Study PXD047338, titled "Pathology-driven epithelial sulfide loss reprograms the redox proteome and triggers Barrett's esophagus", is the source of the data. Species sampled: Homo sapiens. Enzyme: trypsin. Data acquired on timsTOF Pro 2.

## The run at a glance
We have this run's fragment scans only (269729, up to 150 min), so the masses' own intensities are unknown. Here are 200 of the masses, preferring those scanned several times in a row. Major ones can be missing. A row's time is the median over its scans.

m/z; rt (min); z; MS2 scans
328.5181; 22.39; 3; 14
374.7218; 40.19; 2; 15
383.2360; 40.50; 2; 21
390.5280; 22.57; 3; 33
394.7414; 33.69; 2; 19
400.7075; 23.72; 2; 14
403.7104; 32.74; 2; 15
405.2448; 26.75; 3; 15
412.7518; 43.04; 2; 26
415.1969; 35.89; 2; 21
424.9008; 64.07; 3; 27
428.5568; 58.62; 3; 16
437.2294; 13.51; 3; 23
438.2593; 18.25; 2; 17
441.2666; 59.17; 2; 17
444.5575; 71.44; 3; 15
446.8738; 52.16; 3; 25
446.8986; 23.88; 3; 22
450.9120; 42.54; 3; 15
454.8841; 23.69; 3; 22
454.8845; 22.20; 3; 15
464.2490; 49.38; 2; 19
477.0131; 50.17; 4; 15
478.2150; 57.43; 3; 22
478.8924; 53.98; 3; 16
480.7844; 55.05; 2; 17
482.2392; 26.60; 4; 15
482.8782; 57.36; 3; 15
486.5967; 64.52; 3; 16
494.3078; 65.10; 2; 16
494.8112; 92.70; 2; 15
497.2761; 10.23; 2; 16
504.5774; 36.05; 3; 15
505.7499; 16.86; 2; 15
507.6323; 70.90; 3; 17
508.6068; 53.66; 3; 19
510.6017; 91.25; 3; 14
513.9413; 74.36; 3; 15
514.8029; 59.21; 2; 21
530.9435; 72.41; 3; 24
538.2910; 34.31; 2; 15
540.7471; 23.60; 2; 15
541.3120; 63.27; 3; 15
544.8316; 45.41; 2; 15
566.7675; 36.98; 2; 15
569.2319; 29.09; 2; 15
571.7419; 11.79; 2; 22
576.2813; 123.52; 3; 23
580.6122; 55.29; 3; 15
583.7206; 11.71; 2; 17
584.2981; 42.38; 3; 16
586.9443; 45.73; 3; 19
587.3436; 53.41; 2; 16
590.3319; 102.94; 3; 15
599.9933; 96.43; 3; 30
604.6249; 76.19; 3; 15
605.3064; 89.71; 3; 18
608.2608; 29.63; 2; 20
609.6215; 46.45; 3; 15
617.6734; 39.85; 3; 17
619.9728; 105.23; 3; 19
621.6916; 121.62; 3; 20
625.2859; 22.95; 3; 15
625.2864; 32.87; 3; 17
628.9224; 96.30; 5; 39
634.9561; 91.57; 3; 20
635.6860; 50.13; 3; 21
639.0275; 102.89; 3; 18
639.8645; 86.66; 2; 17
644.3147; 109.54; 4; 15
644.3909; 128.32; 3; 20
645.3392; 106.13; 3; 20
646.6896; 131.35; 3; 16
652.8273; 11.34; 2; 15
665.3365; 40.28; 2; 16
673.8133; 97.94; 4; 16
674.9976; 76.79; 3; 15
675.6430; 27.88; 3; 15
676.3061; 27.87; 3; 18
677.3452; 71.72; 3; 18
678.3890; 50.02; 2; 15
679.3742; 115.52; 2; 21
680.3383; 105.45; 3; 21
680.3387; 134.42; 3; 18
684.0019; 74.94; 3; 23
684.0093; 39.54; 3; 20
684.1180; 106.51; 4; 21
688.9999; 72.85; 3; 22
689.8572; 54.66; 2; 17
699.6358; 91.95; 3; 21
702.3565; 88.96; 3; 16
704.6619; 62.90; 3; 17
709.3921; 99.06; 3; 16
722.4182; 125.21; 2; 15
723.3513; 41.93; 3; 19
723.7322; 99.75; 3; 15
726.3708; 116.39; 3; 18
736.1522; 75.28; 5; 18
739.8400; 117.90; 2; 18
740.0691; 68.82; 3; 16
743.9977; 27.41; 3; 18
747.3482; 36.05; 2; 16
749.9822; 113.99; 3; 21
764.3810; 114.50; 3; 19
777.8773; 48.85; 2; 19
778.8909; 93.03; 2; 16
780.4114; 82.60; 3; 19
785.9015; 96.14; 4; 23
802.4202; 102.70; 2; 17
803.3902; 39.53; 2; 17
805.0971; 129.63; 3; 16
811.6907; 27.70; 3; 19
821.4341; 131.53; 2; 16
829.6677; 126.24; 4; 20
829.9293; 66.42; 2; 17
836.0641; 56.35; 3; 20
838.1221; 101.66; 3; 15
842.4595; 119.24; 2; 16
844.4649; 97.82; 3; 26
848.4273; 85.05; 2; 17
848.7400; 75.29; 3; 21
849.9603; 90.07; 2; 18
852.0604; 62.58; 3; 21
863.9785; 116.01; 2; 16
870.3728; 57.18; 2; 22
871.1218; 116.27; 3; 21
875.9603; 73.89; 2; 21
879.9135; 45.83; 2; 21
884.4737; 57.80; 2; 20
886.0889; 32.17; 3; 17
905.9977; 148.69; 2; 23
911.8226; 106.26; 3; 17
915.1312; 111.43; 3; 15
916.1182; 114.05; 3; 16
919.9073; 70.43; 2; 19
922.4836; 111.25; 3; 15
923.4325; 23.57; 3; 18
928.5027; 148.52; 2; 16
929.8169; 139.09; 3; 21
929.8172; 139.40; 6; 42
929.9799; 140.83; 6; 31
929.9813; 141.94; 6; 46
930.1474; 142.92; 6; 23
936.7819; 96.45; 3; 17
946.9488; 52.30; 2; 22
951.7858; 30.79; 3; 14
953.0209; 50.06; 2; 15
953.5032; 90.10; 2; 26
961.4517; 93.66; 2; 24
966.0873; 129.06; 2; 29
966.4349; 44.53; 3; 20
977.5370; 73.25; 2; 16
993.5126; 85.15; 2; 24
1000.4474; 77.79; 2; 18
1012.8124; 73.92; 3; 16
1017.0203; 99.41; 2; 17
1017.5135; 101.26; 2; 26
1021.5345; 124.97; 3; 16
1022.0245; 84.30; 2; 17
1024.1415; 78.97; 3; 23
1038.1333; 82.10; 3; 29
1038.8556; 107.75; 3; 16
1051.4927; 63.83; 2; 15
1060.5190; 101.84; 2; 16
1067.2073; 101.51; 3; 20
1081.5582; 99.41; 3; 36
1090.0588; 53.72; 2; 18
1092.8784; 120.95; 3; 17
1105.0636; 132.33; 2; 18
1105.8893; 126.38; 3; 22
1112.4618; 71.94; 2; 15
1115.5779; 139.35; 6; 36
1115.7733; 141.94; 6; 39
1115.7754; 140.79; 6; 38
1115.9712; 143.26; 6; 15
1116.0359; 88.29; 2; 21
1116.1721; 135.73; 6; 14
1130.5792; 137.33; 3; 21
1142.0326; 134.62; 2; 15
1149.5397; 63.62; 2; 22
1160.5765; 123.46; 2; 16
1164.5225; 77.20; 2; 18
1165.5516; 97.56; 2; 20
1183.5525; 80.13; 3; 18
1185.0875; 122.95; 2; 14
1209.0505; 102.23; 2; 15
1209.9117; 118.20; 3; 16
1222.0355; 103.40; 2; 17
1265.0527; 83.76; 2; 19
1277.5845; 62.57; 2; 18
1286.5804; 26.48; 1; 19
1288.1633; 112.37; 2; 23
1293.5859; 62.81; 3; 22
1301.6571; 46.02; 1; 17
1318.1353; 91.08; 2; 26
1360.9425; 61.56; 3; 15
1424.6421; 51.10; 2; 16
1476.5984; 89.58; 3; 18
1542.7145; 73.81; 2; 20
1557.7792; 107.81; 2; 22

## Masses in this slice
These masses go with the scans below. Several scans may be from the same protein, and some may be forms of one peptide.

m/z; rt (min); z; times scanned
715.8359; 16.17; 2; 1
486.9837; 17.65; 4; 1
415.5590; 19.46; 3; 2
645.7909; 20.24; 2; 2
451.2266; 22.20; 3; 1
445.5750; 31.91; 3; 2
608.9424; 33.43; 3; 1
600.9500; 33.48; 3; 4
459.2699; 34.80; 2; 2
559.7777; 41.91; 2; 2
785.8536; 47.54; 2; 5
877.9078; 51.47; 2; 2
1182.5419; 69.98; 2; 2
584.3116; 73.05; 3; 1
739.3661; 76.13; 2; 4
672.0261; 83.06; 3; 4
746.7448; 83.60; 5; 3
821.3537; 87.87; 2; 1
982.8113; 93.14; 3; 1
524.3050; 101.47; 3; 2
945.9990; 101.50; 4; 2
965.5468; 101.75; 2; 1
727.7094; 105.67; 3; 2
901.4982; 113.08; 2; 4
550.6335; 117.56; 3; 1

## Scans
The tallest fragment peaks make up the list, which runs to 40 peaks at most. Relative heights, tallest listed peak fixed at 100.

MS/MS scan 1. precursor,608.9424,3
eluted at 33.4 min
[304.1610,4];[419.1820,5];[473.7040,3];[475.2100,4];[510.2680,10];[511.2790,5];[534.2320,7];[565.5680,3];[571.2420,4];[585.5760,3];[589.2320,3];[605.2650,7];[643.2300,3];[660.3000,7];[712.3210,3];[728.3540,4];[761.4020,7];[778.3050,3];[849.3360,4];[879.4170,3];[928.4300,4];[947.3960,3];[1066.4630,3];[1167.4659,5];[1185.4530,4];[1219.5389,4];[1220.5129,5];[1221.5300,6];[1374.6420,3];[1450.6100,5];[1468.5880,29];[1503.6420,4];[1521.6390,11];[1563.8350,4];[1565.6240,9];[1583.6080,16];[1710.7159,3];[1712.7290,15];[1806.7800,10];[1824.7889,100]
Proposed sequence: IKDPDASKPEDWDER + an aluminium ion in place of three protons (+23.958 Da) (site open), fairly confident
Source protein: Calreticulin (CALR, P27797)
Identified fragments:
y2 304.1610
y3 419.1820
y7^2 473.7040
y14^3 571.2420
y4 605.2650
internal PEDWD 643.2300
y6 849.3360
b8 879.4170
y12 1468.5880
b13-H2O 1503.6420
b13 1521.6390
y13 1583.6080
precursor 1824.7889

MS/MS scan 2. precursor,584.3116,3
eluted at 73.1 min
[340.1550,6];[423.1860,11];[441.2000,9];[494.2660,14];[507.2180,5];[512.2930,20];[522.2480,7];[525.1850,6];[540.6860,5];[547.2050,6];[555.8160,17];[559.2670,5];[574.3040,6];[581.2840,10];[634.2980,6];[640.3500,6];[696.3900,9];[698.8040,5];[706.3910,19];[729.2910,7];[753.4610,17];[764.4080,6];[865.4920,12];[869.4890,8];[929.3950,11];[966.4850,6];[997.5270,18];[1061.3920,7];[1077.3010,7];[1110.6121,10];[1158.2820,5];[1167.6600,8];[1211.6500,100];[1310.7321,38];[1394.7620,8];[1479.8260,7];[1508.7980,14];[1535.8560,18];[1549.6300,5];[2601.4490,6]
Proposed sequence: ELD(-18.01)TVTLEDIKEHVK, tentative; E(-18.01)LDTVTLEDIKEHVK, doubtful
Positional isomers that this scan does not fully resolve.
Source protein: 26S proteasome non-ATPase regulatory subunit 3 (PSMD3, O43242)
Identified fragments (top candidate):
b3 340.1550
b4-H2O 423.1860
b4 441.2000
y4-H2O 494.2660
b5-H2O 522.2480
y9^2 555.8160
y12^2 706.3910
y6 753.4610
y8 997.5270
y9 1110.6121
y10 1211.6500
y11 1310.7321
y12-NH3 1394.7620
y13 1508.7980

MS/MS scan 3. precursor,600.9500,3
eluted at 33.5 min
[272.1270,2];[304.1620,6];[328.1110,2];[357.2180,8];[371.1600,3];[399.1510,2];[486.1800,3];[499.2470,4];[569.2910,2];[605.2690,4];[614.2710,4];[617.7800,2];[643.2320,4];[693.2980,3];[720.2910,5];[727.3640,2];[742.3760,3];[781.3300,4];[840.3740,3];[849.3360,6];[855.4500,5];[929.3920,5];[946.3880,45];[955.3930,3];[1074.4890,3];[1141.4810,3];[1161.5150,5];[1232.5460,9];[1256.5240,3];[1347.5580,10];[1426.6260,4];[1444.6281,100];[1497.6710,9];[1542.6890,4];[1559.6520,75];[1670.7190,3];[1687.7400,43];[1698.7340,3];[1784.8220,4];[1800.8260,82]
Relative to scan 1, the neutral mass is about 23.98 Da lighter. Recurring here: that scan's y2, y4 and y6. Shifted by that mass: scan 1's b8 to 855.4500, b13 to 1497.6710, y12 to 1444.6281, y13 to 1559.6520.
Proposed sequence: IKDPDASKPEDWDER, confident
Source protein: Calreticulin (CALR, P27797)
Identified fragments:
y2 304.1620
internal DPD 328.1110
b3 357.2180
internal DPDA 399.1510
internal PDASK 499.2470
b5 569.2910
y4 605.2690
internal PEDWD 643.2320
y5 720.2910
b7 727.3640
y6 849.3360
b8 855.4500
y7 946.3880
y8 1074.4890
y9 1161.5150
y10 1232.5460
y11 1347.5580
y12-H2O 1426.6260
y12 1444.6281
b13 1497.6710
y13 1559.6520
y14-NH3 1670.7190
y14 1687.7400
precursor 1800.8260

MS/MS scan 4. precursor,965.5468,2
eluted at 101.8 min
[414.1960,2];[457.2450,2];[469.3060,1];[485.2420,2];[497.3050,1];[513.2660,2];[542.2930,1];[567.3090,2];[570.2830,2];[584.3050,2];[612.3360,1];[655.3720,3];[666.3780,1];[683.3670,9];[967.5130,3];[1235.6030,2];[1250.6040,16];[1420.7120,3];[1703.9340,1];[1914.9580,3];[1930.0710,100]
Proposed sequence: KLLLQVESLTTELSAER, tentative
Source protein: Myosin-14 (MYH14, Q7Z406), if the peptide is right
Identified fragments:
y11 1235.6030

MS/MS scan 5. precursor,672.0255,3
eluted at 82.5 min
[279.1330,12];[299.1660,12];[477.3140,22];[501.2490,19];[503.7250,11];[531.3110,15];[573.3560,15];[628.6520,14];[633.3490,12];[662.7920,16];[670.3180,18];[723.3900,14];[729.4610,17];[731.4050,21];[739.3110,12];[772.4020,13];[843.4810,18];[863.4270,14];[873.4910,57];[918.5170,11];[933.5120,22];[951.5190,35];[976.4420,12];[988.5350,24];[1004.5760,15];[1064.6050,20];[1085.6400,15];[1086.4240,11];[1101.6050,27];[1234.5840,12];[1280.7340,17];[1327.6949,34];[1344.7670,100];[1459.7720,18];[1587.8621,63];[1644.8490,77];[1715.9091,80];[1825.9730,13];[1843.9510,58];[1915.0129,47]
Proposed sequence: VAQAGGADPDKFQGVIAELK, confident
Source protein: Collagen alpha-1(XVIII) chain (COL18A1, P39060)
Identified fragments:
b3 299.1660
y5 573.3560
b8 670.3180
y7 729.4610
y9 1004.5760
y12 1344.7670
y13 1459.7720
y15 1587.8621
y16 1644.8490
y17 1715.9091
y18-H2O 1825.9730
y18 1843.9510
y19 1915.0129

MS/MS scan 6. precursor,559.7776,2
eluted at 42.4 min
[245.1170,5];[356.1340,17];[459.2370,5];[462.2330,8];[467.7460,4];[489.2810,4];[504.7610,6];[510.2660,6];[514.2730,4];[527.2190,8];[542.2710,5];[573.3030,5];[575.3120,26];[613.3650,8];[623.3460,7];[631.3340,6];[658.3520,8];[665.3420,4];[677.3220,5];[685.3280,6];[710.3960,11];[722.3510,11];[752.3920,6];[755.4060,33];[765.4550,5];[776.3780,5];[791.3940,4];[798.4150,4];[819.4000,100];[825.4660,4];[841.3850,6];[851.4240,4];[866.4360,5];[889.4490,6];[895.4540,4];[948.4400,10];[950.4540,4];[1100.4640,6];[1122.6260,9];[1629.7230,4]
Proposed sequence: GLEPM(+15.99)LEASR, confident
Source protein: Coiled-coil and C2 domain-containing protein 1A (CC2D1A, Q6P1N0)
Identified fragments:
y4 462.2330
y5 575.3120
y6-CH4SO 658.3520
y6 722.3510
y7-CH4SO 755.4060
y7 819.4000
y8 948.4400

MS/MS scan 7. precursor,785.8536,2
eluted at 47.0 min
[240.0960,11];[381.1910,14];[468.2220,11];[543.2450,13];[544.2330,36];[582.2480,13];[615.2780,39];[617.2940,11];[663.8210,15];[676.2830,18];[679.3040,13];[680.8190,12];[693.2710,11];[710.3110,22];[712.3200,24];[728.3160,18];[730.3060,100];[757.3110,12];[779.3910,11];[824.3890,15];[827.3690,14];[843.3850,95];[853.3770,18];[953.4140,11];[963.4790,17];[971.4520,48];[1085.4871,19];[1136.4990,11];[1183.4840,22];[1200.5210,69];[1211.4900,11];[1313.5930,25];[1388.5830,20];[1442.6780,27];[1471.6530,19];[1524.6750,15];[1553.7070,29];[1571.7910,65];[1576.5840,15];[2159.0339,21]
Proposed sequence: EQLDNQLDAYM(+15.99)SK, confident
Source protein: Chromatin target of PRMT1 protein (CHTOP, Q9Y3Y2)
Identified fragments:
b2-H2O 240.0960
y9^2 543.2450
y4 544.2330
b5-H2O 582.2480
y5 615.2780
b6-H2O 710.3110
y12-H2O^2 712.3200
b6 728.3160
y6 730.3060
y7-CH4SO 779.3910
y7 843.3850
y8 971.4520
y9 1085.4871
y10-NH3 1183.4840
y10 1200.5210
y11 1313.5930

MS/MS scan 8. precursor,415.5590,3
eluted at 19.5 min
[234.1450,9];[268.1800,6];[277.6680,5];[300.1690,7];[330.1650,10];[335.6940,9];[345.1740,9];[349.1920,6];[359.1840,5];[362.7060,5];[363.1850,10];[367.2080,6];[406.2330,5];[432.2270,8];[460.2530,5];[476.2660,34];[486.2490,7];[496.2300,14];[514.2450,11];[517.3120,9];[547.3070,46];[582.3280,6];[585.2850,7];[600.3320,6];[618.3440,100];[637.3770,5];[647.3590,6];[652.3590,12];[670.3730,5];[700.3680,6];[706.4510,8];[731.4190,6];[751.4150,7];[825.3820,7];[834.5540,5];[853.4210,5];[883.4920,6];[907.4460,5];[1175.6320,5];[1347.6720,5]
Proposed sequence: HKM(+15.99)TIAALESK, confident
Source protein: Myosin-14 (MYH14, Q7Z406)
Identified fragments:
y2 234.1450
internal LES 330.1650
y3-H2O 345.1740
y3 363.1850
y4 476.2660
a4 486.2490
b4-H2O 496.2300
b4 514.2450
y5 547.3070
y6-H2O 600.3320
y6 618.3440
y7 731.4190

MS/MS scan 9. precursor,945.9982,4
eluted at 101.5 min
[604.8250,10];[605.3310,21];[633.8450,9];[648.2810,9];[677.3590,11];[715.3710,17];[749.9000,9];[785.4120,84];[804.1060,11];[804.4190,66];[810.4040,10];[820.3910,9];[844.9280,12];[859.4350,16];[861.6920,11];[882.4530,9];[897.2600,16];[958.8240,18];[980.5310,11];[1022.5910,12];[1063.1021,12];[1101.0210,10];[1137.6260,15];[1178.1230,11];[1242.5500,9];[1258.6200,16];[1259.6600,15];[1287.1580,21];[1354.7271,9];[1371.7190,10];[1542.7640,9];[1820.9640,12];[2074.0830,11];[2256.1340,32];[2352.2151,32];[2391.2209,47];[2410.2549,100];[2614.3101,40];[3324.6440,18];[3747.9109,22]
Proposed sequence: no confident match

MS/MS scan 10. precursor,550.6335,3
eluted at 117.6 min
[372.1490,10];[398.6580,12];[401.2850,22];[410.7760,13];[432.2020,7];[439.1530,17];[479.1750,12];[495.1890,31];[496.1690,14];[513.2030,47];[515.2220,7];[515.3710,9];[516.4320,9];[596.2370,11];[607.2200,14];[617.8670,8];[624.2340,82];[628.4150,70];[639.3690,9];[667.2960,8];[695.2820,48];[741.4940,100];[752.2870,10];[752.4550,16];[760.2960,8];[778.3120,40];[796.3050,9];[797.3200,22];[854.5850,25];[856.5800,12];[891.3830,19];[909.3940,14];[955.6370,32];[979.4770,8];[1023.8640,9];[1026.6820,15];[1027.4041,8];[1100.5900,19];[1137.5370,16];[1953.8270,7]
Proposed sequence: HDADGQATLLNLLLR, confident
Source protein: 26S proteasome non-ATPase regulatory subunit 3 (PSMD3, O43242)
Identified fragments:
internal ADGQ 372.1490
b8^2 398.6580
y3 401.2850
b4 439.1530
b5 496.1690
a6 596.2370
b6-NH3 607.2200
b6 624.2340
y5 628.4150
b7 695.2820
y6 741.4940
b8-H2O 778.3120
b8 796.3050
y7 854.5850
b9-H2O 891.3830
b9 909.3940
y8 955.6370
y9 1026.6820

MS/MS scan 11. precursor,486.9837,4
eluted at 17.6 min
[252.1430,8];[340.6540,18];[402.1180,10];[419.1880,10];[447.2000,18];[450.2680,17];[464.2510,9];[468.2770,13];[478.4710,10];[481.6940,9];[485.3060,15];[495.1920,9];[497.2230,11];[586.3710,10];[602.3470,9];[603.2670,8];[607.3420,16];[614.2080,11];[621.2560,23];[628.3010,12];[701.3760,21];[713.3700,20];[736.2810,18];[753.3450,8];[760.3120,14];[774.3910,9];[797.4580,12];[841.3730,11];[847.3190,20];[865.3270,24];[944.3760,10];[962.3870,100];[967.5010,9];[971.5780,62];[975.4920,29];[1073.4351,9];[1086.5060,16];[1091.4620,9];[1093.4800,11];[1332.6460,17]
Proposed sequence: KIKDPDASKPEDW(+15.99)DER, tentative
Source protein: Calreticulin (CALR, P27797), if the peptide is right
Identified fragments:
y3 419.1880
b4-NH3 468.2770
y7^2 481.6940
b4 485.3060
y4 621.2560
y5 736.2810
y6-H2O 847.3190
y6 865.3270
y7-H2O 944.3760
y7 962.3870
y8-NH3 1073.4351

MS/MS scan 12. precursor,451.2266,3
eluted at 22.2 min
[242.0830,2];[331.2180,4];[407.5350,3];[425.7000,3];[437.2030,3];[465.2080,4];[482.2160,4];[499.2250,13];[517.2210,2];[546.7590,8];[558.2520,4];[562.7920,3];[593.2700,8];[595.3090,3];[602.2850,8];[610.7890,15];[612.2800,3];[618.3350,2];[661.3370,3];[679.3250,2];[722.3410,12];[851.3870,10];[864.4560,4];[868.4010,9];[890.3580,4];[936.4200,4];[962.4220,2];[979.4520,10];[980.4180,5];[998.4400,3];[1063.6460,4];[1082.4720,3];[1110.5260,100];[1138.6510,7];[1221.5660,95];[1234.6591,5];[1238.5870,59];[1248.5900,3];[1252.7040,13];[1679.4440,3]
Proposed sequence: LQLQFEAEM(+15.99)AR, leaning
Source protein: Microtubule-associated tumor suppressor candidate 2 (MTUS2, Q5JR59), if the peptide is right
Identified fragments:
y8^2 499.2250
y9-H2O^2 546.7590
y5 593.2700
y10-H2O^2 610.7890
y7-H2O 851.3870
y8-NH3 980.4180
y9 1110.5260
y10-NH3 1221.5660
y10 1238.5870

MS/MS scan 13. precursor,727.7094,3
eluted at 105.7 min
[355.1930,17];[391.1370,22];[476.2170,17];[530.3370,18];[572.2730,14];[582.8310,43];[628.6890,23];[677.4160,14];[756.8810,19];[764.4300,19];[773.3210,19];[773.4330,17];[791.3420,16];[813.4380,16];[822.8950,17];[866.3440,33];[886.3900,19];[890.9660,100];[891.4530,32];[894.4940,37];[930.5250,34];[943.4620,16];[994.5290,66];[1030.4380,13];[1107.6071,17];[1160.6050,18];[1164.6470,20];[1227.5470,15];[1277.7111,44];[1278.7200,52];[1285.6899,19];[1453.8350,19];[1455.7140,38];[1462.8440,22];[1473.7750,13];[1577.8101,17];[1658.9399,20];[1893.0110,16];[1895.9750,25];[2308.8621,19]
Proposed sequence: EGTIGDM(+15.99)AILGITESFQVKR, fairly confident
Source protein: T-complex protein 1 subunit beta (CCT2, P78371)
Identified fragments:
y4 530.3370
y10^2 582.8310
y5 677.4160
y6 764.4300
b8-H2O 773.3210
b9-H2O 886.3900
y16^2 890.9660
y8 994.5290
y9 1107.6071
y10 1164.6470
y11 1277.7111
y11 iso1 1278.7200

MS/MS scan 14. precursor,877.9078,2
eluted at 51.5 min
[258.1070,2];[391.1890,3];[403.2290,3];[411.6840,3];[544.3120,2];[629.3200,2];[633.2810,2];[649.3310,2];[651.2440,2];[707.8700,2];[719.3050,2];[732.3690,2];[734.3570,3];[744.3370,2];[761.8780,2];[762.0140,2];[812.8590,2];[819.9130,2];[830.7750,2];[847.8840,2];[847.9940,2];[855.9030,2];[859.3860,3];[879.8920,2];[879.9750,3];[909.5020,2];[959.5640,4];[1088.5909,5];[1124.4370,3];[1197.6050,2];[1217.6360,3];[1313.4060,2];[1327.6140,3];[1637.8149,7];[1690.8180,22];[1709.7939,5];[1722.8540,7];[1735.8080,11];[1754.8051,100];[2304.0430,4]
Proposed sequence: M(+15.99)SSSEEESKIDLLDR, fairly confident
Source protein: Tyrosine--tRNA ligase, cytoplasmic (YARS1, P54577)
Identified fragments:
b3-CH4SO 258.1070
y3 403.2290
y8 959.5640
y9 1088.5909
y10 1217.6360
precursor 1754.8051

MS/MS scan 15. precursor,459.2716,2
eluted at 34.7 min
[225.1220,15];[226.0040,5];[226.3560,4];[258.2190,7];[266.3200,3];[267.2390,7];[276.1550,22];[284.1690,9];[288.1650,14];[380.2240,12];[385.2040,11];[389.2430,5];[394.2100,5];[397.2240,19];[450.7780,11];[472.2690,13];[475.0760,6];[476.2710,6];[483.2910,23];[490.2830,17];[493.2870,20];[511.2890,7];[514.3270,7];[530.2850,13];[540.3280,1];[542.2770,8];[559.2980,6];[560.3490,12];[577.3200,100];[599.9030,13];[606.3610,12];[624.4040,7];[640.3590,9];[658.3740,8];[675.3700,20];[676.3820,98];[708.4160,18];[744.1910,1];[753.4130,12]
Proposed sequence: QLVSTLEK, confident
Source protein: Myosin-14 (MYH14, Q7Z406)
Identified fragments:
b2-NH3 225.1220
y2 276.1550
y3 389.2430
y4-H2O 472.2690
y4 490.2830
b5-H2O 511.2890
y5-H2O 559.2980
y5 577.3200
y6-H2O 658.3740
y6 676.3820
b7-H2O 753.4130

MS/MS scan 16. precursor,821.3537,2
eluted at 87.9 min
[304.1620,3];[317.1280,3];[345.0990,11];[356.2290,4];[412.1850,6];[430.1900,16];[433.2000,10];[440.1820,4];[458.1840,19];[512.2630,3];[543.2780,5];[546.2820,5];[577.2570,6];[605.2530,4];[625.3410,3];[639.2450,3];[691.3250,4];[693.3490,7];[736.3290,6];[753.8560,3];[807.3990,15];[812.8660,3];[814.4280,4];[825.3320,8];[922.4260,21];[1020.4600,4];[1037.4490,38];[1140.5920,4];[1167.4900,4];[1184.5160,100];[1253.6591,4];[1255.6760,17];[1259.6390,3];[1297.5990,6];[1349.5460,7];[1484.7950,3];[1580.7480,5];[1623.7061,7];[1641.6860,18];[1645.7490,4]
Proposed sequence: GDDGIFDDNFIEER, confident
Source protein: Sorting nexin-3 (SNX3, O60493)
Identified fragments:
y2 304.1620
b4 345.0990
a5 430.1900
y3 433.2000
b5-H2O 440.1820
b5 458.1840
y4 546.2820
a6 577.2570
b6 605.2530
y5 693.3490
y6 807.3990
y7 922.4260
y8 1037.4490
y9-NH3 1167.4900
y9 1184.5160
y10 1297.5990
precursor 1641.6860

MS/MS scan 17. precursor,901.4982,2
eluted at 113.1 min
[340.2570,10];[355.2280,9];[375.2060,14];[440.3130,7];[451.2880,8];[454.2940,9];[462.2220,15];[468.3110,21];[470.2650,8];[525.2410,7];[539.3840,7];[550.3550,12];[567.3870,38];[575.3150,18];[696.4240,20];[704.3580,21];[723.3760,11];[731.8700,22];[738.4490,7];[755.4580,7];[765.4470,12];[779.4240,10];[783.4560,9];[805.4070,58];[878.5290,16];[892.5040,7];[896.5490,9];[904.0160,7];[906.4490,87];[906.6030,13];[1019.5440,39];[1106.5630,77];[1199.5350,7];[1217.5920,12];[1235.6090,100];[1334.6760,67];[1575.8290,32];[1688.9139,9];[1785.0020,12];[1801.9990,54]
Proposed sequence: LLLQVESLTTELSAER, confident
Source protein: Myosin-14 (MYH14, Q7Z406)
Identified fragments:
b3 340.2570
y3 375.2060
b4-NH3 451.2880
y4 462.2220
b4 468.3110
b5-NH3 550.3550
b5 567.3870
y5 575.3150
b6 696.4240
y6 704.3580
y13^2 731.8700
b7-H2O 765.4470
y14-H2O^2 779.4240
b7 783.4560
y7 805.4070
b8-H2O 878.5290
precursor-H2O^2 892.5040
b8 896.5490
y8 906.4490
y9 1019.5440
y10 1106.5630
y11-H2O 1217.5920
y11 1235.6090
y12 1334.6760
y14 1575.8290
y15 1688.9139

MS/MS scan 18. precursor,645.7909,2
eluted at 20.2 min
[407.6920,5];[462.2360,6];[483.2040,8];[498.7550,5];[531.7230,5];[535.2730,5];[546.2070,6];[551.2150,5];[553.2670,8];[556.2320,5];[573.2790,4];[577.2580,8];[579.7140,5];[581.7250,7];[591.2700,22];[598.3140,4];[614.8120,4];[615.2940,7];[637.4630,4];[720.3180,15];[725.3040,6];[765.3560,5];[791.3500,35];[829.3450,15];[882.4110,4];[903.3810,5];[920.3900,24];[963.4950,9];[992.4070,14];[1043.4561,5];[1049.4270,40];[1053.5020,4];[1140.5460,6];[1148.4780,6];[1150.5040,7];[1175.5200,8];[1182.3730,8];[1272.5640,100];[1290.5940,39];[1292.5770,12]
Proposed sequence: QLEEAEEEASR, confident
Source protein: Myosin-14 (MYH14, Q7Z406)
Identified fragments:
y4 462.2360
b4-NH3 483.2040
b5-H2O 553.2670
y5 591.2700
y6 720.3180
y7 791.3500
b7 829.3450
y8-NH3 903.3810
y8 920.3900
y9 1049.4270

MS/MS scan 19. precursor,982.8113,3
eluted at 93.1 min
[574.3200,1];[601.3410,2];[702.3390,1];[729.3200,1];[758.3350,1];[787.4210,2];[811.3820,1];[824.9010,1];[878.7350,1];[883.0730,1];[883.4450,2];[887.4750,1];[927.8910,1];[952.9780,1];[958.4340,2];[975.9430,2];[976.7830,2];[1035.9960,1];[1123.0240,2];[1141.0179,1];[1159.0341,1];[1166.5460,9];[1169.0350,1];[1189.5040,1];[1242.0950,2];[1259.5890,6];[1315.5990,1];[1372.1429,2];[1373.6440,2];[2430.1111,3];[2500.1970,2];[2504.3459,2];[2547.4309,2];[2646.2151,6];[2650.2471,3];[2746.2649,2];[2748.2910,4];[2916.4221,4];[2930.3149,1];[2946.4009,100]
Proposed sequence: SLVESVSSSPNKESNEEEQVWHFLGK, fairly confident
Source protein: Inorganic pyrophosphatase 2, mitochondrial (PPA2, Q9H2U2)
Identified fragments:
y5 601.3410
y6 787.4210
y23^3 883.0730
y17^2 1035.9960
y19^2 1123.0240
y20^2 1166.5460
y22^2 1259.5890
b23^2 1315.5990
b24^2 1372.1429
y24^2 1373.6440
y24 2746.2649
precursor 2946.4009

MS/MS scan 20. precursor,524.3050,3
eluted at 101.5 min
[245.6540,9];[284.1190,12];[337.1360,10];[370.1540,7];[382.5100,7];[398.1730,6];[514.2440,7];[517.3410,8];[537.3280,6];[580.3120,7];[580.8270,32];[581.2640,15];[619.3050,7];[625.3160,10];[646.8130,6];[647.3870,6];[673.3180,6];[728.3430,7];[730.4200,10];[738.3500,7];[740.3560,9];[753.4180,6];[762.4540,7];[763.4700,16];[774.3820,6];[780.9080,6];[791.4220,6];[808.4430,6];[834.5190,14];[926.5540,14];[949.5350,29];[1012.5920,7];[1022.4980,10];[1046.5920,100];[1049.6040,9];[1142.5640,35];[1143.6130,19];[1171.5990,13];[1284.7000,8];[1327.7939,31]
Proposed sequence: LLALNPDAVELFKK, fairly confident
Source protein: Ubiquitin-associated domain-containing protein 1 (UBAC1, Q9BSL1)
Identified fragments:
y10^2 580.8270
internal PDAVEL 625.3160
y5-NH3 647.3870
y6 763.4700
b8-NH3 791.4220
b8 808.4430
y7 834.5190
y8 949.5350
y9 1046.5920
y10-NH3 1143.6130

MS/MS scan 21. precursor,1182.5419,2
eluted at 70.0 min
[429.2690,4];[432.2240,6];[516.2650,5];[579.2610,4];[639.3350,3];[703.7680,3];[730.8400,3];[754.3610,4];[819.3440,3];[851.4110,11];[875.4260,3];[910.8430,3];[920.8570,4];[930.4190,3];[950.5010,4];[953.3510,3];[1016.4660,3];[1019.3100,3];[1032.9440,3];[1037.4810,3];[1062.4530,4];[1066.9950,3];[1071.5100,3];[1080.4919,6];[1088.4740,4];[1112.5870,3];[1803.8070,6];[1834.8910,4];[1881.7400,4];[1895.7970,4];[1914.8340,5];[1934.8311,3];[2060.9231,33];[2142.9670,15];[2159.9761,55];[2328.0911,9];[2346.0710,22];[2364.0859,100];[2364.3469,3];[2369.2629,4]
Proposed sequence: SLVESVSSSPNKESNEEEQVW, leaning
Source protein: Inorganic pyrophosphatase 2, mitochondrial (PPA2, Q9H2U2), if the peptide is right
Identified fragments:
y3 432.2240
b5 516.2650
y6 819.3440
y18^2 1032.9440
b20^2 1080.4919
b17 1803.8070
b18-H2O 1914.8340
b19 2060.9231
b20-NH3 2142.9670
b20 2159.9761

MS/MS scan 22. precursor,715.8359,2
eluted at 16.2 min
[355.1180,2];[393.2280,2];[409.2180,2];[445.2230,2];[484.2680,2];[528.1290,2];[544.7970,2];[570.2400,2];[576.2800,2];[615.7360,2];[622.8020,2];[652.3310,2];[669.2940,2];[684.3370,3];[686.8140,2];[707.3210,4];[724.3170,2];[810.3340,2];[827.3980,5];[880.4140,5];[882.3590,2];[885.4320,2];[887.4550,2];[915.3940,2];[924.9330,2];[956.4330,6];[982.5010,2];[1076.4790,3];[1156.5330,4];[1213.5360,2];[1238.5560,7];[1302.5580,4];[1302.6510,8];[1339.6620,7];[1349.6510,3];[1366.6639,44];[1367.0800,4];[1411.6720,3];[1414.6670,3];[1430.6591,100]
Proposed sequence: KM(+15.99)AQELYM(+15.99)EQK, fairly confident
Source protein: Eukaryotic translation initiation factor 3 subunit B (EIF3B, P55884)
Identified fragments:
b9-NH3^2 570.2400
precursor-NH3^2 707.3210
y6 827.3980
b7 880.4140
y7 956.4330
y10 1302.5580
precursor 1430.6591

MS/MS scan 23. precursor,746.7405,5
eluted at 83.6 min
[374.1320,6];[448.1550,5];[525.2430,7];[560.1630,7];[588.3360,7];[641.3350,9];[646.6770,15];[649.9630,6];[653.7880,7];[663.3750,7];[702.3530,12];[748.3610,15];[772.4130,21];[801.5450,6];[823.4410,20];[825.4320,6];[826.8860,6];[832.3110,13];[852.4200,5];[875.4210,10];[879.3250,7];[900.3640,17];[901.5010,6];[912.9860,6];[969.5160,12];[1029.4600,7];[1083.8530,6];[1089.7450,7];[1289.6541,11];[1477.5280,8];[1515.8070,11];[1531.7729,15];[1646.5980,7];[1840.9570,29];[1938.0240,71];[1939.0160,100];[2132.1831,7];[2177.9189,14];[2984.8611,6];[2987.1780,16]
Proposed sequence: KPEDWDEEM(+15.99)DGEWEPPVIQNPEYKGEWKPR, fairly confident
Source protein: Calreticulin (CALR, P27797)
Identified fragments:
y16^3 646.6770
y11^2 702.3530
y6 772.4130
b13^2 832.3110
b7 900.3640
y16^2 969.5160
y10 1289.6541
b12 1477.5280
y12 1531.7729
b13-NH3 1646.5980
y15 1840.9570
y16 1938.0240
y16 iso1 1939.0160

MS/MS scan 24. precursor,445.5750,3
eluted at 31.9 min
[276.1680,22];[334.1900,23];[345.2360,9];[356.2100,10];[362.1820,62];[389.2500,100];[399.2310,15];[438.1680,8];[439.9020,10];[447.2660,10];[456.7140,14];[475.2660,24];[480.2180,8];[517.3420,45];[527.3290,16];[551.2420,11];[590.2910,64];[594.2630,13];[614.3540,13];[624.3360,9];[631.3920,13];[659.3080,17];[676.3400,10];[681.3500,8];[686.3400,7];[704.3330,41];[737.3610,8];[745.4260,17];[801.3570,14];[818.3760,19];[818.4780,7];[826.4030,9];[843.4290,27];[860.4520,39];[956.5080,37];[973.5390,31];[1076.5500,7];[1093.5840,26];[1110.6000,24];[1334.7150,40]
Proposed sequence: not identified

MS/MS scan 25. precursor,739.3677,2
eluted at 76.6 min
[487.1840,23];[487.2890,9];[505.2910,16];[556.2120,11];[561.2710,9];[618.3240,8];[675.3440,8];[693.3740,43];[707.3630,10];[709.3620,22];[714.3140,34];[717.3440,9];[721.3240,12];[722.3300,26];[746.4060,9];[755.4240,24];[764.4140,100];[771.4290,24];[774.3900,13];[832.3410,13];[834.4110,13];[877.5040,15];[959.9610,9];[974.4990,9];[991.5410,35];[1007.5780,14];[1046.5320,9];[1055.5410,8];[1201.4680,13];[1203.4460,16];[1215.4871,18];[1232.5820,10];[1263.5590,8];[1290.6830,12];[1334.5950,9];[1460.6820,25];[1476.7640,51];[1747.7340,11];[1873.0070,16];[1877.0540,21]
Proposed sequence: (-17.03)-QDLM(+15.99)NIAGTTLSSK, fairly confident
Source protein: T-complex protein 1 subunit beta (CCT2, P78371)
Identified fragments:
b4 487.1840
y11-NH3^2 561.2710
y13-NH3^2 675.3440
y7 693.3740
precursor-CH4SO^2 707.3630
b6 714.3140
y8-H2O 746.4060
y8 764.4140
y9 877.5040
y10-NH3 974.4990
y10 991.5410

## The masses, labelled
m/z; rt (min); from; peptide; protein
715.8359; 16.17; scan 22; KM(+15.99)AQELYM(+15.99)EQK; EIF3B
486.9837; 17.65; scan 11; KIKDPDASKPEDW(+15.99)DER (only a guess); CALR, if the peptide is right
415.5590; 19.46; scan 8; HKM(+15.99)TIAALESK; MYH14
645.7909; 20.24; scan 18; QLEEAEEEASR; MYH14
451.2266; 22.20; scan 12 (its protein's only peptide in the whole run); LQLQFEAEM(+15.99)AR (uncertain); MTUS2, if the peptide is right (rests on one peptide)
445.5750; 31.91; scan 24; unknown; -
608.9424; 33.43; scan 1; IKDPDASKPEDWDER, carrying an aluminium ion in place of three protons (+23.958 Da) at an undetermined site; CALR
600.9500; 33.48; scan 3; IKDPDASKPEDWDER; CALR
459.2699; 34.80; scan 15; QLVSTLEK; MYH14
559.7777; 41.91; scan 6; GLEPM(+15.99)LEASR; CC2D1A
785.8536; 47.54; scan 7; EQLDNQLDAYM(+15.99)SK; CHTOP
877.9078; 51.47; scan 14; M(+15.99)SSSEEESKIDLLDR; YARS1
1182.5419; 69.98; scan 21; SLVESVSSSPNKESNEEEQVW (uncertain); PPA2, if the peptide is right
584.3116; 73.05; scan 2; ELD(-18.01)TVTLEDIKEHVK (site uncertain); PSMD3
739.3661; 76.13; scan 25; (-17.03)-QDLM(+15.99)NIAGTTLSSK; CCT2
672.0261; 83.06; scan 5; VAQAGGADPDKFQGVIAELK; COL18A1
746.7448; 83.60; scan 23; KPEDWDEEM(+15.99)DGEWEPPVIQNPEYKGEWKPR; CALR
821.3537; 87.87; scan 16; GDDGIFDDNFIEER; SNX3
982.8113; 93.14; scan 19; SLVESVSSSPNKESNEEEQVWHFLGK; PPA2
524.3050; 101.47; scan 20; LLALNPDAVELFKK; UBAC1
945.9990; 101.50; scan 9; unknown; -
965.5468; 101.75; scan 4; KLLLQVESLTTELSAER (uncertain); MYH14, if the peptide is right
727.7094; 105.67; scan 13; EGTIGDM(+15.99)AILGITESFQVKR; CCT2
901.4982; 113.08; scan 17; LLLQVESLTTELSAER; MYH14
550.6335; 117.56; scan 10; HDADGQATLLNLLLR; PSMD3

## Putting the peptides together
- Scans 1, 3 and 23: 2 peptides of Calreticulin (CALR, P27797). These scans cover residues 208-222 and 249-278 of its 417 residues. Scan 11 may belong here too.
- Scans 2 and 10: 2 peptides of 26S proteasome non-ATPase regulatory subunit 3 (PSMD3, O43242). These scans cover residues 66-80 and 242-256 of its 534 residues.
- Scans 8, 15, 17 and 18: 4 peptides of Myosin-14 (MYH14, Q7Z406). These scans cover residues 1458-1465, 1779-1794, 1829-1839 and 1902-1912 of its 1995 residues. Scan 4 may belong here too.
- Scans 13 and 25: 2 peptides of T-complex protein 1 subunit beta (CCT2, P78371). These scans cover residues 157-170 and 482-501 of its 535 residues.